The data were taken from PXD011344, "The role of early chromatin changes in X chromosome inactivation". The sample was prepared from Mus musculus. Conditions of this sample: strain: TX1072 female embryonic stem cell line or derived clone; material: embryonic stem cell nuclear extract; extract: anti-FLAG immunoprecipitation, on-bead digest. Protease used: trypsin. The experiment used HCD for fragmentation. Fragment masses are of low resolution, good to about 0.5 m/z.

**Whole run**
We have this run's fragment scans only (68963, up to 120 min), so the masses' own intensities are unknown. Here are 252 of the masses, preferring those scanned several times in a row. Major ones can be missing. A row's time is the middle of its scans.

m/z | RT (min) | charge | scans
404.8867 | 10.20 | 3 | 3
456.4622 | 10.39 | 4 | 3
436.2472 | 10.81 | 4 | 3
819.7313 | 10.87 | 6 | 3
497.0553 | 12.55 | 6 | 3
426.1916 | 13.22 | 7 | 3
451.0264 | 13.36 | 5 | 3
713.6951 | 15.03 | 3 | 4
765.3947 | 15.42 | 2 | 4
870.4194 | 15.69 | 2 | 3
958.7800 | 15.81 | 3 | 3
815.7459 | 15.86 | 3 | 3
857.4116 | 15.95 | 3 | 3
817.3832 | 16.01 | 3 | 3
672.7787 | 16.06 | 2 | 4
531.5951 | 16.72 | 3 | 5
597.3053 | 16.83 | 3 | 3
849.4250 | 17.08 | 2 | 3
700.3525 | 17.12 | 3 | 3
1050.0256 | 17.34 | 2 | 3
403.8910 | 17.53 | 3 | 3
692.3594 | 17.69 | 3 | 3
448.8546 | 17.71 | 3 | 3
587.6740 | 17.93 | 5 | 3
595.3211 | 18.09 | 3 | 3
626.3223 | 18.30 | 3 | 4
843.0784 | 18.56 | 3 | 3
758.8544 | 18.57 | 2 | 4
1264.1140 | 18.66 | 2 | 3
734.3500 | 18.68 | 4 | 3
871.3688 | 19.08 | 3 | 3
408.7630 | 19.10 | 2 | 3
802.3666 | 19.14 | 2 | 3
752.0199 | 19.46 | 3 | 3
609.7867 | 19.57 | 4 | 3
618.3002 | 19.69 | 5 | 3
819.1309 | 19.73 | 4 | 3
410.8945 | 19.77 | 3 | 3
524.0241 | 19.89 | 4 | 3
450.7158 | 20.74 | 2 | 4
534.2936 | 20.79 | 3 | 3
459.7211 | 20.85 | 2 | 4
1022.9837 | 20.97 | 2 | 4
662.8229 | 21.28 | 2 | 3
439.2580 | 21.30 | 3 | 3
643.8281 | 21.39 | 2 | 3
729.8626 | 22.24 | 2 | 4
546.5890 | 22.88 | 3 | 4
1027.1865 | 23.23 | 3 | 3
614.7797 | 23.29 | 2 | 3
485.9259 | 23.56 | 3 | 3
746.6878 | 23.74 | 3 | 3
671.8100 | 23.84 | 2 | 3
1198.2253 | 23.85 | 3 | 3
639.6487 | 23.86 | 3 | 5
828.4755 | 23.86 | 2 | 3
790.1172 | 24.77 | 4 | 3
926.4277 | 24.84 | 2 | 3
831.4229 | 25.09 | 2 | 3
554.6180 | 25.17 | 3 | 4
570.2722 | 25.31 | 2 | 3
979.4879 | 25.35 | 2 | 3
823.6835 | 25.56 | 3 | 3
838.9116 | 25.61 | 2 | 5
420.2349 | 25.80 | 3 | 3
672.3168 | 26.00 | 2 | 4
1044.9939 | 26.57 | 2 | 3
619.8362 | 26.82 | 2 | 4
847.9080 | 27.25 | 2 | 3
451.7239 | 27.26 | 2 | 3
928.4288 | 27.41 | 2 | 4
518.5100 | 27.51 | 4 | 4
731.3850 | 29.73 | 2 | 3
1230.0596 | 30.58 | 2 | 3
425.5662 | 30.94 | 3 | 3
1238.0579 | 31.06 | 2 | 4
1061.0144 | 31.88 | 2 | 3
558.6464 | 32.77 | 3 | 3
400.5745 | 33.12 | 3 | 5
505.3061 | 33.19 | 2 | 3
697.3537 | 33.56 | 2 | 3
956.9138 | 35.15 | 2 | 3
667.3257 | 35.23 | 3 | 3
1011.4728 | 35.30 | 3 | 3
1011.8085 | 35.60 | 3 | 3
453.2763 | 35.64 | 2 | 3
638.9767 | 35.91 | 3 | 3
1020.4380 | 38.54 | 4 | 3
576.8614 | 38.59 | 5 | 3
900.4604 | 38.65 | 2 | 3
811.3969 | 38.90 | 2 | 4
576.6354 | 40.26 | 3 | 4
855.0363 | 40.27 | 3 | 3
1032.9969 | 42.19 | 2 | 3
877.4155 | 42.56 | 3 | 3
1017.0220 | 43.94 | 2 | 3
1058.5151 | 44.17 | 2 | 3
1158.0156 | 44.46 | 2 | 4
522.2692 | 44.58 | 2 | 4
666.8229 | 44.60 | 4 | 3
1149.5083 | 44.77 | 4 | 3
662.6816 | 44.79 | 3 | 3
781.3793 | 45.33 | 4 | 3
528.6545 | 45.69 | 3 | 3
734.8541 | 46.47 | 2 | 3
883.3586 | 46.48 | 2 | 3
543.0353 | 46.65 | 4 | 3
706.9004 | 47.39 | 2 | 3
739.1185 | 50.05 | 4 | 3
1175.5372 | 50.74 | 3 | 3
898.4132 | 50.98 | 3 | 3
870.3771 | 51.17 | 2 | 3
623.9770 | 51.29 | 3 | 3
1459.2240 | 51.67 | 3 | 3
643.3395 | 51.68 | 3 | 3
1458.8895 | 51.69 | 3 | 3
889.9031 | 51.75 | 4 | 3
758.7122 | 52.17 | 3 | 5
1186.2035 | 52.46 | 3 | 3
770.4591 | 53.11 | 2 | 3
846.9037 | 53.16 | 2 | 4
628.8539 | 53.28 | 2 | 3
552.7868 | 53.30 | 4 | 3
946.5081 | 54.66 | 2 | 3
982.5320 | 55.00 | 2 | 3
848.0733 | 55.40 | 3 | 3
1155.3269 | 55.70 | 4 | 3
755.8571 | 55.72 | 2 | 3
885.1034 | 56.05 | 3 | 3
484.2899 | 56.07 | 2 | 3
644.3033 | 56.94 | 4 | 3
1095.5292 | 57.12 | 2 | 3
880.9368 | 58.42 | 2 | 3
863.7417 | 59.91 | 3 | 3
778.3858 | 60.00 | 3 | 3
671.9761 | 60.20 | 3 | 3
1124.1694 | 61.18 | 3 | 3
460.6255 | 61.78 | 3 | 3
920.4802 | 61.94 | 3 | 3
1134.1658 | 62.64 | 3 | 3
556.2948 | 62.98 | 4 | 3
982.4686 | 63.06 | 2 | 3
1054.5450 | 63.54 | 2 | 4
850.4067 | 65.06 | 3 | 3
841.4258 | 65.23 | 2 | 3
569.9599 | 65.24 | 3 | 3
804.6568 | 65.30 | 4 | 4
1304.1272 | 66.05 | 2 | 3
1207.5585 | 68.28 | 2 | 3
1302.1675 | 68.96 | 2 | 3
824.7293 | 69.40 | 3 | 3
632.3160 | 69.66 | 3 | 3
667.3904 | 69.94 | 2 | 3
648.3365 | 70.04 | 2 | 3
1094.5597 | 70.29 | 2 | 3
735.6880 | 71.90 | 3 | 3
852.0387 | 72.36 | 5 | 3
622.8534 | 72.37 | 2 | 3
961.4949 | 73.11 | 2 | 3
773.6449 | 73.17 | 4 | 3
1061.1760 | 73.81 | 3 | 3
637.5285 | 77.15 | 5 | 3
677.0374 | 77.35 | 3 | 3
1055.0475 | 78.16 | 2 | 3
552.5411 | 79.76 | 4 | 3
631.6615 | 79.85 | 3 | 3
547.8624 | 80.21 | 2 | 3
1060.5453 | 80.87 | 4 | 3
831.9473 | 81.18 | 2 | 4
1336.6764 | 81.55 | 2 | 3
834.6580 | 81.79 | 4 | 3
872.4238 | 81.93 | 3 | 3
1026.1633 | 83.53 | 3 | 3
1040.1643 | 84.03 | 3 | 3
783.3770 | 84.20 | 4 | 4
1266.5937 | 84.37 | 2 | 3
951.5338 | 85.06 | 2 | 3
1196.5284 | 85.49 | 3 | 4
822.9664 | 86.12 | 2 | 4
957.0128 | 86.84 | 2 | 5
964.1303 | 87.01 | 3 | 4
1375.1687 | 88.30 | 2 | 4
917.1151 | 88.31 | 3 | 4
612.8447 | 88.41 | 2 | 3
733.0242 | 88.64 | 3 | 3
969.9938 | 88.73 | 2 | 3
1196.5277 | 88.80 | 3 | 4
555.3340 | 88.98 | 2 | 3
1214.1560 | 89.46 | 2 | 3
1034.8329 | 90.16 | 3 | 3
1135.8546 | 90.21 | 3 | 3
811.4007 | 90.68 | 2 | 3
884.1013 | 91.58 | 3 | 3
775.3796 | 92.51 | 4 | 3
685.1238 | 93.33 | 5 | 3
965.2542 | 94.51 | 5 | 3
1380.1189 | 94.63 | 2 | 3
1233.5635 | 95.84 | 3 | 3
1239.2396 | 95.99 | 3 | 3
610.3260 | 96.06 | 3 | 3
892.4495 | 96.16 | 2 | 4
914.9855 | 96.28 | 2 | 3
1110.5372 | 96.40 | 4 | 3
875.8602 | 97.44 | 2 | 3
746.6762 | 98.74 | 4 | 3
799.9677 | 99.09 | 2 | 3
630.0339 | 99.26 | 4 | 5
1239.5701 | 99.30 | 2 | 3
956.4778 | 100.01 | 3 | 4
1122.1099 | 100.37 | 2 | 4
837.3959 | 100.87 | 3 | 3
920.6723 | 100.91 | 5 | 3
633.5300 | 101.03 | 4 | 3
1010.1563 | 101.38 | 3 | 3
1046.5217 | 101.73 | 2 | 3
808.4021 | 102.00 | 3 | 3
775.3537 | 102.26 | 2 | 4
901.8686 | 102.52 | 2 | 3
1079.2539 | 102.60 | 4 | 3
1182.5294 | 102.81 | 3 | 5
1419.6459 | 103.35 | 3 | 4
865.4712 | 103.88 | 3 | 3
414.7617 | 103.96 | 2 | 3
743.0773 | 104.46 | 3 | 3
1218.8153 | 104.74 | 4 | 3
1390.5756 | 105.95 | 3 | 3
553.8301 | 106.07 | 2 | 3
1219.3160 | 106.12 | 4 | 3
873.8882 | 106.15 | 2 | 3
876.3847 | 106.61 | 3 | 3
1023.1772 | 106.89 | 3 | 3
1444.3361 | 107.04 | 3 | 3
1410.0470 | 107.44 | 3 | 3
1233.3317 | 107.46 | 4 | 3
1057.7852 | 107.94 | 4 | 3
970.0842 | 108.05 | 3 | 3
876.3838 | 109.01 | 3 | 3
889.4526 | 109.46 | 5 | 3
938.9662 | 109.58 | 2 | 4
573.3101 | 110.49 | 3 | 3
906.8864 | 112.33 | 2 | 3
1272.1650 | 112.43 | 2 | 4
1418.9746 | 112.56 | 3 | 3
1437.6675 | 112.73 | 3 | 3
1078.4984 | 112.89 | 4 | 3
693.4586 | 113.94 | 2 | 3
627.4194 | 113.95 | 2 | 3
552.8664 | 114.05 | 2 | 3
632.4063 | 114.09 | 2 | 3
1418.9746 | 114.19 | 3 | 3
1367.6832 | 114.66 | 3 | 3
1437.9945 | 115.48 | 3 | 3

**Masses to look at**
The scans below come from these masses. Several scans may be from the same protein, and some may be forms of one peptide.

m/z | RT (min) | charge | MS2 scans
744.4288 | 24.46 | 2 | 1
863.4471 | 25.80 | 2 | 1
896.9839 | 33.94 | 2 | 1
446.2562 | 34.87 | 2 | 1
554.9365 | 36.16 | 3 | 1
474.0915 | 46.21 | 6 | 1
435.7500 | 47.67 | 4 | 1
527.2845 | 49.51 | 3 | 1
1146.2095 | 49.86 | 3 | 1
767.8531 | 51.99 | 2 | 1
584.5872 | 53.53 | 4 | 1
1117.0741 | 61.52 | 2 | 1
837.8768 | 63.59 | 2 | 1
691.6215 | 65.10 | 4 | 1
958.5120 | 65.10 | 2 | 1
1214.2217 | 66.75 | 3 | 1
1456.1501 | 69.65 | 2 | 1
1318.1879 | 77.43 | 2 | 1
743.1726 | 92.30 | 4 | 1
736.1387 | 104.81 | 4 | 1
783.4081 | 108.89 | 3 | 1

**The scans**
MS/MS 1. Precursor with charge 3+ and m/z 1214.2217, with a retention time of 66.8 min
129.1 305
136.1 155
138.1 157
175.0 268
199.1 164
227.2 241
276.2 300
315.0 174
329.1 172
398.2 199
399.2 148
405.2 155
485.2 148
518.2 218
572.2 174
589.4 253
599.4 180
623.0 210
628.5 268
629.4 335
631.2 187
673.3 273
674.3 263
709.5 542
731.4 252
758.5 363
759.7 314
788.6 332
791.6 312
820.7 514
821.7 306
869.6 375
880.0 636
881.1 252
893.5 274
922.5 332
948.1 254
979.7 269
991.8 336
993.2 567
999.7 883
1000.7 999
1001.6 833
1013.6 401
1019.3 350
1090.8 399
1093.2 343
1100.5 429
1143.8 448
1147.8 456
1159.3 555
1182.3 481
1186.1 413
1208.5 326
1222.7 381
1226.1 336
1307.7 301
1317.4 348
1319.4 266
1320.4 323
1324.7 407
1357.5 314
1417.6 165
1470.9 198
What it could be:
- ILFQEAPNGPGAEAPEEEELTPCSQEAEPYTHR selected as M+1 60%
- ILFQEAPN[Deamidated]GPGAEAPEEEELTPCSQEAEPYTHR 30%
Peak annotations (top candidate): 175.0 [y1], 673.3 [y5], 1320.4 [y11], 1417.6 [y12], 709.5 [y12 2+], 948.1 [y26 3+], 227.2 [b2], 631.2 [b5], 1324.7 [b13], 1319.4 [b25 2+], 485.2 [b4-NH3], 199.1 [a2], 136.1 [imm. Y]

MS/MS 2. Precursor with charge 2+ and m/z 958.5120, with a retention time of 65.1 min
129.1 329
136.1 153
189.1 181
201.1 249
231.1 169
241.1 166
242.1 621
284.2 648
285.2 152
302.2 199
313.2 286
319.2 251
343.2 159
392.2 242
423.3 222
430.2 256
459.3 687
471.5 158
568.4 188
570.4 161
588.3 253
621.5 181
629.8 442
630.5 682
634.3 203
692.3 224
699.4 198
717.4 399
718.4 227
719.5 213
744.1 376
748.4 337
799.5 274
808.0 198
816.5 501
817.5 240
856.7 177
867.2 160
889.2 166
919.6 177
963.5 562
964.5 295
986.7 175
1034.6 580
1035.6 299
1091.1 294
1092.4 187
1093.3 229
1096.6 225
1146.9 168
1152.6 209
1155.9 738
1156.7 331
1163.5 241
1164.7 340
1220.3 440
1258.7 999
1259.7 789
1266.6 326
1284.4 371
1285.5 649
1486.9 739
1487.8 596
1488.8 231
What it could be:
- STLQPMPNGATVTLLGTSK 90%
Peak annotations: 392.2 [y4], 919.6 [y9], 1258.7 [y13], 629.8 [y13 2+], 1486.9 [y15], 744.1 [y15 2+], 808.0 [y16 2+], 189.1 [b2], 302.2 [b3], 430.2 [b4], 129.1 [y1-H2O], 284.2 [b3-H2O], 1259.7 [y13 13C], 1487.8 [y15 13C]

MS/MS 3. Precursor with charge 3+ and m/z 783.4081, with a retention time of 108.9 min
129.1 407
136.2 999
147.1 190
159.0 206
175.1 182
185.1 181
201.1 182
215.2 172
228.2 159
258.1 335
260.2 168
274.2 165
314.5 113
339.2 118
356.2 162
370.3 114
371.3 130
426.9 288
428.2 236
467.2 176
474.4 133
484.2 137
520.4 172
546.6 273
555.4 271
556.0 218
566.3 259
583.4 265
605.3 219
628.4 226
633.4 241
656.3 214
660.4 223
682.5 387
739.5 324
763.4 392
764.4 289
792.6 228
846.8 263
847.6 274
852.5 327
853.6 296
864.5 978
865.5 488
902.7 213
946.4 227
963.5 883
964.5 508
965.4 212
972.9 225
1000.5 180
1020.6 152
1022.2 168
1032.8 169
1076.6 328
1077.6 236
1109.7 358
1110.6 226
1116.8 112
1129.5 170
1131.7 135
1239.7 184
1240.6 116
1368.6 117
What it could be:
- QQVQVVGLQEYLVTCADDVIK 99%
Peak annotations: 147.1 [y1], 260.2 [y2], 474.4 [y4], 660.4 [y6], 763.4 [y7], 864.5 [y8], 963.5 [y9], 1076.6 [y10], 1239.7 [y11], 1368.6 [y12], 356.2 [b3], 484.2 [b4], 583.4 [b5], 682.5 [b6], 739.5 [b7], 852.5 [b8], 1109.7 [b10], 129.1 [y1-H2O], 339.2 [b3-NH3], 467.2 [b4-NH3], 566.3 [b5-NH3], 555.4 [b10 2+ or a5], 136.2 [imm. Y], 865.5 [y8 13C], 964.5 [y9 13C], 1077.6 [y10 13C], 1240.6 [y11 13C]

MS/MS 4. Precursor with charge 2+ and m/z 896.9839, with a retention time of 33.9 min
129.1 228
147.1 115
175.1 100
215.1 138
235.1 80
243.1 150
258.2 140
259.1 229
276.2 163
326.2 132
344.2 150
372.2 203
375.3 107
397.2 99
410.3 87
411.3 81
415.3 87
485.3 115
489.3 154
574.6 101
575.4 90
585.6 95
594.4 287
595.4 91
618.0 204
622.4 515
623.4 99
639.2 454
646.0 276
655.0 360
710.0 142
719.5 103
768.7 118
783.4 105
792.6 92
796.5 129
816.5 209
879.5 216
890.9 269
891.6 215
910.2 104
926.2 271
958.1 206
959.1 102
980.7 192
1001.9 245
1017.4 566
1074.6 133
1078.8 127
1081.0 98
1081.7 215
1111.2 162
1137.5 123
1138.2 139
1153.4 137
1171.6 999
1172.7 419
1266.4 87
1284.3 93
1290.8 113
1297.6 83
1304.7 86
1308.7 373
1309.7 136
What it could be:
- SNGLIHPANISTVNVEK 99%
Peak annotations: 147.1 [y1], 276.2 [y2], 375.3 [y3], 489.3 [y4], 1074.6 [y10], 1171.6 [y11], 1308.7 [y12], 655.0 [y12 2+], 796.5 [y15 2+], 259.1 [b3], 372.2 [b4], 485.3 [b5], 622.4 [b6], 719.5 [b7], 1017.4 [b10], 1304.7 [b13], 710.0 [b14 2+], 129.1 [y1-H2O], 258.2 [y2-H2O], 344.2 [a4], 594.4 [a6], 623.4 [b6 13C], 1172.7 [y11 13C], 1309.7 [y12 13C]

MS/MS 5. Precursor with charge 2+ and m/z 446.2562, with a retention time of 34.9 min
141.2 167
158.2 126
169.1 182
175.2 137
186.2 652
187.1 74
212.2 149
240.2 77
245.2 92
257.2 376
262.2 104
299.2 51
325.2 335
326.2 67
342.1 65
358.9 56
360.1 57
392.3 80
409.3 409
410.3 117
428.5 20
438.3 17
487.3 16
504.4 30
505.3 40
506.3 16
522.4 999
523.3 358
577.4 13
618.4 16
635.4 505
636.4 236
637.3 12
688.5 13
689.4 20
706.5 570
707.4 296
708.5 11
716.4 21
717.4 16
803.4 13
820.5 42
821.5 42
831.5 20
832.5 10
What it could be:
- ANALLFSR 99%
Peak annotations: 175.2 [y1], 262.2 [y2], 409.3 [y3], 522.4 [y4], 635.4 [y5], 706.5 [y6], 820.5 [y7], 186.2 [b2], 257.2 [b3], 245.2 [y2-NH3], 392.3 [y3-NH3], 504.4 [y4-H2O], 505.3 [y4-NH3], 688.5 [y6-H2O], 169.1 [b2-NH3], 240.2 [b3-NH3], 158.2 [a2 or y1-NH3], 410.3 [y3 13C], 506.3 [y4-NH3 13C], 523.3 [y4 13C], 636.4 [y5 13C], 707.4 [y6 13C]

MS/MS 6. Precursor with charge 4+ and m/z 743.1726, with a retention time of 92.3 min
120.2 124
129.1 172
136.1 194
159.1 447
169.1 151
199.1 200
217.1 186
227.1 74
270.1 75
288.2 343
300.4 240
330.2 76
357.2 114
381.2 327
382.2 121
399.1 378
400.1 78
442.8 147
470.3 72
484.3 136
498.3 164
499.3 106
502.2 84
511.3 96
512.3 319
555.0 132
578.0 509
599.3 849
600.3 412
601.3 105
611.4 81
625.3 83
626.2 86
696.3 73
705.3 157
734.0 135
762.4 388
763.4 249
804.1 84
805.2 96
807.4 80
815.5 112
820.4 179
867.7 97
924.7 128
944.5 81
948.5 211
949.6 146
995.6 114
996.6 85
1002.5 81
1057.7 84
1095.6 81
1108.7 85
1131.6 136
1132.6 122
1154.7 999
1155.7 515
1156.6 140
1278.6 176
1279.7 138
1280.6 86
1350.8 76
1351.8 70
What it could be:
- [Gln->pyro-Glu]-QASEILAAQNLLQKQPVPLEQVEALKK 99%
Peak annotations: 815.5 [y7], 944.5 [y8], 1057.7 [y9], 1154.7 [y10], 578.0 [y10 2+], 804.1 [y14 2+], 924.7 [y16 2+], 820.4 [y22 3+], 270.1 [b3], 399.1 [b4], 512.3 [b5], 625.3 [b6], 696.3 [b7], 129.1 [y1-H2O], 381.2 [b4-H2O], 484.3 [a5], 382.2 [b4-H2O 13C], 400.1 [b4 13C], 1155.7 [y10 13C]

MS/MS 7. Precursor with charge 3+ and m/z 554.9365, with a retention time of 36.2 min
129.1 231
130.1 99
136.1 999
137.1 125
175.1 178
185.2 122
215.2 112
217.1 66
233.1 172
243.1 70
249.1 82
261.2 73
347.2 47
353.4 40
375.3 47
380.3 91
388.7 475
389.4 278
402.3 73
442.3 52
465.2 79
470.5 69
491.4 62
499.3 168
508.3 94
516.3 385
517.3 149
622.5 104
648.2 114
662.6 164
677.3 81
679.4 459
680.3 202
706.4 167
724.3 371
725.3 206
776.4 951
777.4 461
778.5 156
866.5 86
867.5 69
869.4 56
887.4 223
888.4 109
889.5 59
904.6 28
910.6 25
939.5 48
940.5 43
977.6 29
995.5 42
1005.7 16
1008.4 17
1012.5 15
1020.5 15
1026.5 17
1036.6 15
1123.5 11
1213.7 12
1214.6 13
What it could be:
- KMTFSEYPYNNLR 99%
Peak annotations: 175.1 [y1], 402.3 [y3], 516.3 [y4], 679.4 [y5], 776.4 [y6], 388.7 [y6 2+], 939.5 [y7], 470.5 [y7 2+], 508.3 [b4], 724.3 [b6], 887.4 [b7], 499.3 [y4-NH3], 243.1 [b2-NH3], 706.4 [b6-H2O], 869.4 [b7-H2O], 622.5 [b10-H2O 2+], 136.1 [imm. Y], 517.3 [y4 13C], 680.3 [y5 13C], 725.3 [b6 13C], 777.4 [y6 13C], 888.4 [b7 13C]

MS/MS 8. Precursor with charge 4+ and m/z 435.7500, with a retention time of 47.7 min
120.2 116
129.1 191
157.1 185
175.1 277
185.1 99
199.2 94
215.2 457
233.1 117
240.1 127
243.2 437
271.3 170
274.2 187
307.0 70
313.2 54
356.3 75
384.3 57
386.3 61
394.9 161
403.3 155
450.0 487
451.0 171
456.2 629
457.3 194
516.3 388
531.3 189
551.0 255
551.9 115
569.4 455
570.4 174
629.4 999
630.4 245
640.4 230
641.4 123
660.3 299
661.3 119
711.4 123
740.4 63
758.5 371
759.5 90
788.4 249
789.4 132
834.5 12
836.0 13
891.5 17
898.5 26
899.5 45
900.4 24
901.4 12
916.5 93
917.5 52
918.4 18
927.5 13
What it could be:
- LRADLAALQKELQDR 98%
Peak annotations: 175.1 [y1], 531.3 [y4], 660.3 [y5], 788.4 [y6], 394.9 [y6 2+], 916.5 [y7], 551.0 [y9 2+], 456.2 [b4], 569.4 [b5], 640.4 [b6], 711.4 [b7], 356.3 [b7 2+], 157.1 [y1-H2O], 898.5 [y7-H2O], 899.5 [y7-NH3], 313.2 [a3], 457.3 [b4 13C], 570.4 [b5 13C], 641.4 [b6 13C], 661.3 [y5 13C], 789.4 [y6 13C], 900.4 [y7-NH3 13C], 917.5 [y7 13C]

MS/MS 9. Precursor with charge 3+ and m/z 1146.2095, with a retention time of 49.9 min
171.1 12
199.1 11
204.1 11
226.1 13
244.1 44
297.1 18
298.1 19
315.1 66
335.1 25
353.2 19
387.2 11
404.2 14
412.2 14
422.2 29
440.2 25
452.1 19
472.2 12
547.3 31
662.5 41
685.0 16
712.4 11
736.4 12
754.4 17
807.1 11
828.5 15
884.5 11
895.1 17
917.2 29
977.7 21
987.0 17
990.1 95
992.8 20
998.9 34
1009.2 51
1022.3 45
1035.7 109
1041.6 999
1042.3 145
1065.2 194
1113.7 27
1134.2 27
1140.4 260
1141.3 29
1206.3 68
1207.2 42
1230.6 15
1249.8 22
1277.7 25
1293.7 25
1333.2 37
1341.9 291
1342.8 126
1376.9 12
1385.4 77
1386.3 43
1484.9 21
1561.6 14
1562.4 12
What it could be:
- QDAPGPTSPSSPTAVASTQ[Deamidated]SAEWNKYDDRLMK 40%
- QDAPGPTSPSSPTAVASTQSAEWNKYDDRLMK selected as M+1 30%
- QDAPGPTSPSSPTAVASTQSAEWN[Deamidated]KYDDRLMK 10%
- another sequence or form 20%
Peak annotations (top candidate): 547.3 [y4], 662.5 [y5], 1293.7 [y23 2+], 1341.9 [y24 2+], 1484.9 [y27 2+], 990.1 [y27 3+], 1009.2 [y28 3+], 1041.6 [y29 3+], 1065.2 [y30 3+], 244.1 [b2], 315.1 [b3], 1333.2 [y24-H2O 2+], 1277.7 [b14-NH3], 1140.4 [precursor-H2O 3+]

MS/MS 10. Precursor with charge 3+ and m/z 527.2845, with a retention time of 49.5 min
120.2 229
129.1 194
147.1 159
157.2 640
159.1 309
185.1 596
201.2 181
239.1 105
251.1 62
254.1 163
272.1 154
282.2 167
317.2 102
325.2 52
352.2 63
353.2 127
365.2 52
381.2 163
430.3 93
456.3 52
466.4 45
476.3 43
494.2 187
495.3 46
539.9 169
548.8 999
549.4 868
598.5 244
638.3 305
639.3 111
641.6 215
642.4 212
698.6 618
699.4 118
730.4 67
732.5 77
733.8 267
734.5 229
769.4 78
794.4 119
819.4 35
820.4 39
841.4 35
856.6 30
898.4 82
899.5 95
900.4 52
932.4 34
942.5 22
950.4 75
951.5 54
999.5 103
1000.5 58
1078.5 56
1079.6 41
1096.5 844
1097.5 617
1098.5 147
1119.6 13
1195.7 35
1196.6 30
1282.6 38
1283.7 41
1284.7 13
What it could be:
- LALSVPTEKFESMK 98%
Peak annotations: 147.1 [y1], 365.2 [y3], 494.2 [y4], 769.4 [y6], 898.4 [y7], 999.5 [y8], 1096.5 [y9], 548.8 [y9 2+], 1195.7 [y10], 598.5 [y10 2+], 1282.6 [y11], 698.6 [y12 2+], 733.8 [y13 2+], 185.1 [b2], 129.1 [y1-H2O], 476.3 [y4-H2O], 1078.5 [y9-H2O], 539.9 [y9-H2O 2+], 466.4 [b5-H2O], 157.2 [a2], 120.2 [imm. F], 495.3 [y4 13C], 1000.5 [y8 13C], 1097.5 [y9 13C], 1196.6 [y10 13C]

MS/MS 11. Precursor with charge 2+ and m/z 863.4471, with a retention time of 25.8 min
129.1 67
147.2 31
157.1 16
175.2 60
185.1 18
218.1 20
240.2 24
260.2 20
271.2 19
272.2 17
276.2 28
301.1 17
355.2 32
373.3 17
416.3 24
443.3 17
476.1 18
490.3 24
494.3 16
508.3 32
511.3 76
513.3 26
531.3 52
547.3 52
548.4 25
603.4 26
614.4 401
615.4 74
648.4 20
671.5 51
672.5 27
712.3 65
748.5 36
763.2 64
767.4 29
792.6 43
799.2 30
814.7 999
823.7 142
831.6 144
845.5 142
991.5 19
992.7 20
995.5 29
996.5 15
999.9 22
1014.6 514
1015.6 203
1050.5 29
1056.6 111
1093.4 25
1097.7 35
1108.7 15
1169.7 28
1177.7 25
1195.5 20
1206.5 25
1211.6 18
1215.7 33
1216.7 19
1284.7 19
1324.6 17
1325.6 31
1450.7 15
What it could be:
- KM[Oxidation]PFSYPQQITIEK 90%
Peak annotations: 147.2 [y1], 490.3 [y4], 603.4 [y5], 1206.5 [y10], 995.5 [b8], 129.1 [y1-H2O], 355.2 [b3-H2O], 996.5 [b8 13C]

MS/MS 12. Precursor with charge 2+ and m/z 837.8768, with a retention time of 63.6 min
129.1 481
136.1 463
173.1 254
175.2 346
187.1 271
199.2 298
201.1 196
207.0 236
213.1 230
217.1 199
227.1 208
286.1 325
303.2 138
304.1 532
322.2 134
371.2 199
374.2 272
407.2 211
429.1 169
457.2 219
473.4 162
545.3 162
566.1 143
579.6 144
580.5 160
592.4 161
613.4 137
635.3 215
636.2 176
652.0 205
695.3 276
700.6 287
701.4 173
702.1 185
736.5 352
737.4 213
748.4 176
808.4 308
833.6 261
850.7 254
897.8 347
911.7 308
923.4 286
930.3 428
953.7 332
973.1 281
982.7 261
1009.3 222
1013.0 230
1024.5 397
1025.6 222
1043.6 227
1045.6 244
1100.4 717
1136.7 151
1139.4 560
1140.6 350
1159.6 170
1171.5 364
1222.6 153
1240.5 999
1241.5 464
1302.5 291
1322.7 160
What it could be:
- FSSITDTDICNAMTR 99%
Peak annotations: 175.2 [y1], 407.2 [y3], 592.4 [y5], 695.3 [y6], 808.4 [y7], 923.4 [y8], 1024.5 [y9], 1139.4 [y10], 1240.5 [y11], 322.2 [b3], 1222.6 [y11-H2O], 217.1 [b2-H2O], 304.1 [b3-H2O], 207.0 [a2], 1025.6 [y9 13C], 1140.6 [y10 13C], 1241.5 [y11 13C]

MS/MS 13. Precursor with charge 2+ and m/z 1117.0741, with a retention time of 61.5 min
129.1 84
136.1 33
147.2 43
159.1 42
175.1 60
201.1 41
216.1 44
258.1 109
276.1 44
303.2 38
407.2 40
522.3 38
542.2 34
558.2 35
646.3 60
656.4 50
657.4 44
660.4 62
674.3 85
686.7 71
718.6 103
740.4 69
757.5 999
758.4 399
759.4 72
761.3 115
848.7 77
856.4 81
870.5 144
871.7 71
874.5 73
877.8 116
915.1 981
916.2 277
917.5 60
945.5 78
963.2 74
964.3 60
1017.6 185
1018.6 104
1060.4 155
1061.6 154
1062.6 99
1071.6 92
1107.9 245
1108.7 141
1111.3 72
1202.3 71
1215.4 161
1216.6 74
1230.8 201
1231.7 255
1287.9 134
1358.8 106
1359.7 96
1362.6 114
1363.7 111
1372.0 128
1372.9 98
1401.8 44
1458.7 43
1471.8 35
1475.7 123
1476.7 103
What it could be:
- SQSFSHSIQNVFLPPSSITR selected as M+1 99%
Peak annotations: 175.1 [y1], 276.1 [y2], 660.4 [y6], 757.5 [y7], 870.5 [y8], 1017.6 [y9], 1230.8 [y11], 1358.8 [y12], 1471.8 [y13], 848.7 [y15 2+], 216.1 [b2], 303.2 [b3], 674.3 [b6], 761.3 [b7], 874.5 [b8], 1362.6 [b12], 1475.7 [b13], 258.1 [y2-H2O], 740.4 [y7-NH3], 656.4 [b6-H2O], 856.4 [b8-H2O], 1458.7 [b13-NH3], 646.3 [a6], 1107.9 [precursor-H2O 2+], 758.4 [y7 13C], 871.7 [y8 13C], 1018.6 [y9 13C], 1359.7 [y12 13C], 1363.7 [b12 13C], 1476.7 [b13 13C]

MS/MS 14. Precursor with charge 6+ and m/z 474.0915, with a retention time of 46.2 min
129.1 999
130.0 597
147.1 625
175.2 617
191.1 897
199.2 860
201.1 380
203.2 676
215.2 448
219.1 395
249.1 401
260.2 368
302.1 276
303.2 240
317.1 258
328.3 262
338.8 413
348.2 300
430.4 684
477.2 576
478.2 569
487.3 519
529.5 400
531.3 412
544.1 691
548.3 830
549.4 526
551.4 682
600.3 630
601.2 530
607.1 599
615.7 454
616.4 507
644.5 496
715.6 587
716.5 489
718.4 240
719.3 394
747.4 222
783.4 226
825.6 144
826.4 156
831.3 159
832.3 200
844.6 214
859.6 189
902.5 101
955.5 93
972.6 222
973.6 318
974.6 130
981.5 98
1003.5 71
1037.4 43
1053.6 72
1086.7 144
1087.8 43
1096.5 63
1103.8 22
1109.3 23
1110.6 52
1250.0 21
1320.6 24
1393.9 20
What it could be: not identified

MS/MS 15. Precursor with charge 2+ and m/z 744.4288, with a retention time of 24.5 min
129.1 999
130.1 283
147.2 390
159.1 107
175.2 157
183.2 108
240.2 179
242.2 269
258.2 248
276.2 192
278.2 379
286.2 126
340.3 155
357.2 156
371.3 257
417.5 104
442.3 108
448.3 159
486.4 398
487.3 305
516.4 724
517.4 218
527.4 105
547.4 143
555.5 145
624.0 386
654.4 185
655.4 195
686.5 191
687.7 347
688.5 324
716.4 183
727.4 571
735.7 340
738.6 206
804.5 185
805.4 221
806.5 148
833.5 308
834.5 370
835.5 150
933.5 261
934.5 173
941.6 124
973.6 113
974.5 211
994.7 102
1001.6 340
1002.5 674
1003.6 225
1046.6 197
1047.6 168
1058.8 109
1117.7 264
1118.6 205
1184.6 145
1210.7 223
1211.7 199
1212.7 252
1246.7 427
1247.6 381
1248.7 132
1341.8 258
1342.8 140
What it could be:
- LKEALEKEVGIMK 99%
Peak annotations: 147.2 [y1], 278.2 [y2], 448.3 [y4], 547.4 [y5], 804.5 [y7], 933.5 [y8], 1046.6 [y9], 1117.7 [y10], 1246.7 [y11], 624.0 [y11 2+], 242.2 [b2], 371.3 [b3], 442.3 [b4], 555.5 [b5], 941.6 [b8], 1210.7 [b11], 1341.8 [b12], 129.1 [y1-H2O], 527.4 [a5], 735.7 [precursor-H2O 2+], 934.5 [y8 13C], 1118.6 [y10 13C], 1211.7 [b11 13C], 1247.6 [y11 13C], 1342.8 [b12 13C]

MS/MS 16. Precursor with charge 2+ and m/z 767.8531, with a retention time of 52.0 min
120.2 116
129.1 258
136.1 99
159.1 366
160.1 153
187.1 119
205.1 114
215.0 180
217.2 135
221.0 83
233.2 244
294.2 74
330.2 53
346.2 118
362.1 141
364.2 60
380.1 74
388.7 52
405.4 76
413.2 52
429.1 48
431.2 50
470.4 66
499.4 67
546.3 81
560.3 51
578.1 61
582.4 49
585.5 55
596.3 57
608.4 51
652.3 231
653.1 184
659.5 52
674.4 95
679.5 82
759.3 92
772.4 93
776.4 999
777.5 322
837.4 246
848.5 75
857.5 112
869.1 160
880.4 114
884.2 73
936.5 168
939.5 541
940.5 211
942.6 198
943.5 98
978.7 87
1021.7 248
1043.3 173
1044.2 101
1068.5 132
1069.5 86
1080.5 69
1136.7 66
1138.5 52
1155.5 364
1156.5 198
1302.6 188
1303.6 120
Relative to scan 7, this peptide measures about 128.10 Da lighter. Recurring here: that scan's y5, y6, y6 2+, y7 and y7 2+. Moved by the same mass: scan 7's b4 to 380.1 (b3 here), b6 to 596.3 (b5 here), b7 to 759.3 (b6 here).
What it could be:
- MTFSEYPYNNLR 99%
Peak annotations: 679.5 [y5], 776.4 [y6], 388.7 [y6 2+], 939.5 [y7], 470.4 [y7 2+], 1068.5 [y8], 1155.5 [y9], 1302.6 [y10], 233.2 [b2], 380.1 [b3], 596.3 [b5], 759.3 [b6], 499.4 [y4-NH3], 1138.5 [y9-NH3], 215.0 [b2-H2O], 362.1 [b3-H2O], 205.1 [a2], 120.2 [imm. F], 136.1 [imm. Y], 777.5 [y6 13C], 940.5 [y7 13C], 1069.5 [y8 13C], 1156.5 [y9 13C], 1303.6 [y10 13C]

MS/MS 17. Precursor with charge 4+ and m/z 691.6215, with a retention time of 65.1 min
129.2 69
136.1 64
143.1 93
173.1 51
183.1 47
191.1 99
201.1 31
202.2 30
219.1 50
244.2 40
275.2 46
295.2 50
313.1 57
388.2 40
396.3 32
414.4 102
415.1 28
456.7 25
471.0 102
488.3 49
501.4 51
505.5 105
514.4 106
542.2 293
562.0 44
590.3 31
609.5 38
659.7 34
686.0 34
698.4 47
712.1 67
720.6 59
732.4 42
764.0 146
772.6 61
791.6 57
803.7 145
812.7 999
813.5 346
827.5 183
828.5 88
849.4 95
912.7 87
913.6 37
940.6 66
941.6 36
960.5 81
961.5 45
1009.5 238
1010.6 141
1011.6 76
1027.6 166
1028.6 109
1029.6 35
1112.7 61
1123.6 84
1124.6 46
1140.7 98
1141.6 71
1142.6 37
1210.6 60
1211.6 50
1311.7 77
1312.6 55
What it could be:
- SMLRPLELSLPSQTSYSENEILKK 99%
Peak annotations: 275.2 [y2], 388.2 [y3], 501.4 [y4], 960.5 [y8], 1123.6 [y9], 1210.6 [y10], 1311.7 [y11], 720.6 [y12 2+], 764.0 [y13 2+], 812.7 [y14 2+], 542.2 [y14 3+], 912.7 [y16 2+], 849.4 [y22 3+], 219.1 [b2], 488.3 [b4], 698.4 [b6], 827.5 [b7], 414.4 [b7 2+], 940.6 [b8], 471.0 [b8 2+], 1027.6 [b9], 514.4 [b9 2+], 1140.7 [b10], 129.2 [y1-H2O], 201.1 [b2-H2O], 1009.5 [b9-H2O], 505.5 [b9-H2O 2+], 191.1 [a2], 136.1 [imm. Y], 828.5 [b7 13C], 941.6 [b8 13C], 961.5 [y8 13C], 1028.6 [b9 13C], 1124.6 [y9 13C], 1141.6 [b10 13C], 1211.6 [y10 13C], 1312.6 [y11 13C]

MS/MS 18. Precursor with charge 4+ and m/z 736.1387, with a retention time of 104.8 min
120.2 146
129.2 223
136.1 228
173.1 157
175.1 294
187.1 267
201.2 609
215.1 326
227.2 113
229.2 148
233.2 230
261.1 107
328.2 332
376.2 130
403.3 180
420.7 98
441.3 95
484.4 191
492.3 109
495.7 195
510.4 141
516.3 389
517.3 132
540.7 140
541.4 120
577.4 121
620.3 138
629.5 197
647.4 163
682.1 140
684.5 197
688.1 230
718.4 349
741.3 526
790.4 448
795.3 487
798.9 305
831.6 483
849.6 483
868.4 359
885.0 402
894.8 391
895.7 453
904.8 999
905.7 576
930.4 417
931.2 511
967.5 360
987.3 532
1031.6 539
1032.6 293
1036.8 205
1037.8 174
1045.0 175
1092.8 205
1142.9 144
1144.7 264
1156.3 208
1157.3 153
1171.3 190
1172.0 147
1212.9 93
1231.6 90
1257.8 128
What it could be:
- DIDGRTPLVLATQMCRPTICQLLIDR 99%
Peak annotations: 175.1 [y1], 403.3 [y3], 516.3 [y4], 629.5 [y5], 895.7 [y15 2+], 931.2 [y16 2+], 1142.9 [y20 2+], 229.2 [b2], 868.4 [b8], 967.5 [b9], 484.4 [b9 2+], 885.0 [b24 3+], 682.1 [b13-H2O 2+], 798.9 [b15-H2O 2+], 201.2 [a2], 517.3 [y4 13C]

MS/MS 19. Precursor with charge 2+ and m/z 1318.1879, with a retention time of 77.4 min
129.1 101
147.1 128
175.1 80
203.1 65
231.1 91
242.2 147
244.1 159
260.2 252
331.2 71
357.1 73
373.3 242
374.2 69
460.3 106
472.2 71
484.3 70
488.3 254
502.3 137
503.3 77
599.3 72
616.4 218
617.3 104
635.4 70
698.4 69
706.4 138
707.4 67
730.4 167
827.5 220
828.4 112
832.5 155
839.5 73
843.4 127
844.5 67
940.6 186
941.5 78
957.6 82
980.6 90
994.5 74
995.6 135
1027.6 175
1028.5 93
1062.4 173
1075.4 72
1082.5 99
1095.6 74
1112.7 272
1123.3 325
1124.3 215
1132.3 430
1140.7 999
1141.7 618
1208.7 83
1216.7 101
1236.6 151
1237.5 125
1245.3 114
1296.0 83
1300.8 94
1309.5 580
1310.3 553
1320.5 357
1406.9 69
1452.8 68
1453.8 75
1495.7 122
Compared with scan 17, this peptide measures about 128.10 Da lighter. Shared peaks include scan 17's b4, b6, b7, b8, b9 and b10. Moved by the same mass: scan 17's y2 to 147.1 (y1 here), y3 to 260.2 (y2 here), y4 to 373.3 (y3 here), y8 to 832.5 (y7 here), y9 to 995.6 (y8 here).
What it could be:
- SMLRPLELSLPSQTSYSENEILK 99%
Peak annotations: 147.1 [y1], 260.2 [y2], 373.3 [y3], 502.3 [y4], 616.4 [y5], 832.5 [y7], 995.6 [y8], 1082.5 [y9], 1495.7 [y13], 488.3 [b4], 698.4 [b6], 827.5 [b7], 940.6 [b8], 1027.6 [b9], 1140.7 [b10], 1452.8 [b13], 1132.3 [b20 2+], 1245.3 [b22 2+], 129.1 [y1-H2O], 242.2 [y2-H2O], 484.3 [y4-H2O], 599.3 [y5-NH3], 839.5 [y15-H2O 2+], 460.3 [a4], 1112.7 [a10], 1309.5 [precursor-H2O 2+], 374.2 [y3 13C], 617.3 [y5 13C], 828.4 [b7 13C], 941.5 [b8 13C], 1028.5 [b9 13C], 1141.7 [b10 13C], 1453.8 [b13 13C]

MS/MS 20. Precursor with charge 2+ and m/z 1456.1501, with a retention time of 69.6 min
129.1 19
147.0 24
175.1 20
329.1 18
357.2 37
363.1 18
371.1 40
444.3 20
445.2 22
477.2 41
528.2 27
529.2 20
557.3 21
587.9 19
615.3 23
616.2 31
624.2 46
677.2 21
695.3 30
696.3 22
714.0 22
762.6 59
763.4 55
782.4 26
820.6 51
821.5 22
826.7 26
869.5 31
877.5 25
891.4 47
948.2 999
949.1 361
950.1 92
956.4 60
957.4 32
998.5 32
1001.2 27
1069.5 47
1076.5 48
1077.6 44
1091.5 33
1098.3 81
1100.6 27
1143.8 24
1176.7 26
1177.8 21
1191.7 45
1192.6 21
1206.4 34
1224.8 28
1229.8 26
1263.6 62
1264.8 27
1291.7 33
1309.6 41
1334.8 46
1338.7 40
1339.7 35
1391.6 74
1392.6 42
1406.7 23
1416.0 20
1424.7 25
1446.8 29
What it could be:
- EDLESMDKEVDDILGEGSDDSDIEKK 90%
Peak annotations: 147.0 [y1], 1391.6 [y25 2+], 948.2 [b8], 1291.7 [b11], 1406.7 [b12], 129.1 [y1-H2O], 615.3 [y5-NH3], 1076.5 [y10-NH3], 677.2 [a6], 1263.6 [a11], 949.1 [b8 13C]

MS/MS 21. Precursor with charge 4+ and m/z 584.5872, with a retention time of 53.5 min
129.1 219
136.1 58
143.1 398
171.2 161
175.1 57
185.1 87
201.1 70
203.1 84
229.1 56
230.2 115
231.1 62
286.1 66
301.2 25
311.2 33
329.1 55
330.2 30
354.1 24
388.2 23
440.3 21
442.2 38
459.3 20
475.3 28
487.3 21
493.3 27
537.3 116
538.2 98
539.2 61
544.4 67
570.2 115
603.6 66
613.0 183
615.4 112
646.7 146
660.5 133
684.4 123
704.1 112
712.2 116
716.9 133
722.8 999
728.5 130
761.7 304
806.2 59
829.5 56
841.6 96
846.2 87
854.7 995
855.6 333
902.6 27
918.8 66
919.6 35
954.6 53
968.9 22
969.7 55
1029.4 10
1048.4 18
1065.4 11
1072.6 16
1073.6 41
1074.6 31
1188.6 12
What it could be:
- AVDLTKPYQNQQLPVRVPLR 99%
Peak annotations: 175.1 [y1], 475.3 [y8 2+], 603.6 [y10 2+], 660.5 [y11 2+], 806.2 [y13 2+], 854.7 [y14 2+], 570.2 [y14 3+], 918.8 [y15 2+], 613.0 [y15 3+], 968.9 [y16 2+], 646.7 [y16 3+], 684.4 [y17 3+], 722.8 [y18 3+], 171.2 [b2], 286.1 [b3], 143.1 [a2], 136.1 [imm. Y]

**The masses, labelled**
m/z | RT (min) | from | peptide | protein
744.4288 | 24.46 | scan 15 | LKEALEKEVGIMK | Uaca
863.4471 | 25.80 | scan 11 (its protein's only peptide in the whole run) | KM[Oxidation]PFSYPQQITIEK | Hs3st5 (rests on one peptide)
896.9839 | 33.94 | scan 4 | SNGLIHPANISTVNVEK | Kif2c
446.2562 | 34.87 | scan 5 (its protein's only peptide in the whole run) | ANALLFSR | Plekhg3 (rests on one peptide)
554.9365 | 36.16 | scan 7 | KMTFSEYPYNNLR | Cdk11b
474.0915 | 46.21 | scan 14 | unknown | -
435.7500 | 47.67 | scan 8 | LRADLAALQKELQDR | Uaca
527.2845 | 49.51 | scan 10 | LALSVPTEKFESMK | Uaca
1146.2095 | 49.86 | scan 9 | QDAPGPTSPSSPTAVASTQ[Deamidated]SAEWNKYDDRLMK (modification uncertain) | Uaca
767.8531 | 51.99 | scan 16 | MTFSEYPYNNLR | Cdk11b
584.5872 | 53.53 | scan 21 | AVDLTKPYQNQQLPVRVPLR | Ccser2 (or a close relative)
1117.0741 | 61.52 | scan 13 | SQSFSHSIQNVFLPPSSITR selected as M+1 | Ccser2 (or a close relative)
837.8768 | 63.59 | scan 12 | FSSITDTDICNAMTR | Top3b
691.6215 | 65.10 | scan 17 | SMLRPLELSLPSQTSYSENEILKK | Uaca
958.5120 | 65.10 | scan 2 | STLQPMPNGATVTLLGTSK | Ccser2 (or a close relative)
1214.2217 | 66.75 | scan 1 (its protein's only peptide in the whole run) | ILFQEAPNGPGAEAPEEEELTPCSQEAEPYTHR selected as M+1 (uncertain) | Taok2 (rests on one peptide)
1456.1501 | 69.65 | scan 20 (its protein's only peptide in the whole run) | EDLESMDKEVDDILGEGSDDSDIEKK | Ctdp1 (rests on one peptide)
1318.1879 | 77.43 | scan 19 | SMLRPLELSLPSQTSYSENEILK | Uaca
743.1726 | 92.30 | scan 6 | [Gln->pyro-Glu]-QASEILAAQNLLQKQPVPLEQVEALKK | Uaca
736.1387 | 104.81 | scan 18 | DIDGRTPLVLATQMCRPTICQLLIDR | Uaca
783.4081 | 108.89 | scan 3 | QQVQVVGLQEYLVTCADDVIK | Kif2c

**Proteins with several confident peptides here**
- Scans 2, 13 and 21: 3 peptides of Isoform 2 of Serine-rich coiled-coil domain-containing protein 2 (Ccser2, Q3UHI0-2). These scans cover residues 25-43, 220-239 and 246-265 of its 1038 residues. Each could also come from a close relative.
- Scans 3 and 4: 2 peptides of Kinesin-like protein KIF2C (Kif2c, Q922S8). These scans cover residues 19-35 and 423-443 of its 721 residues.
- Scans 6, 8, 9, 10, 15, 17, 18 and 19: 8 peptides of Uveal autoantigen with coiled-coil domains and ankyrin repeats (Uaca, Q8CGB3). These scans cover residues 11-42, 166-191, 426-449, 628-641, 1035-1049, 1098-1124 and 1174-1186 of its 1411 residues.
- Scans 7 and 16: 2 peptides of Cyclin-dependent kinase 11B (Cdk11b, P24788). These scans cover residues 662-674 of its 784 residues.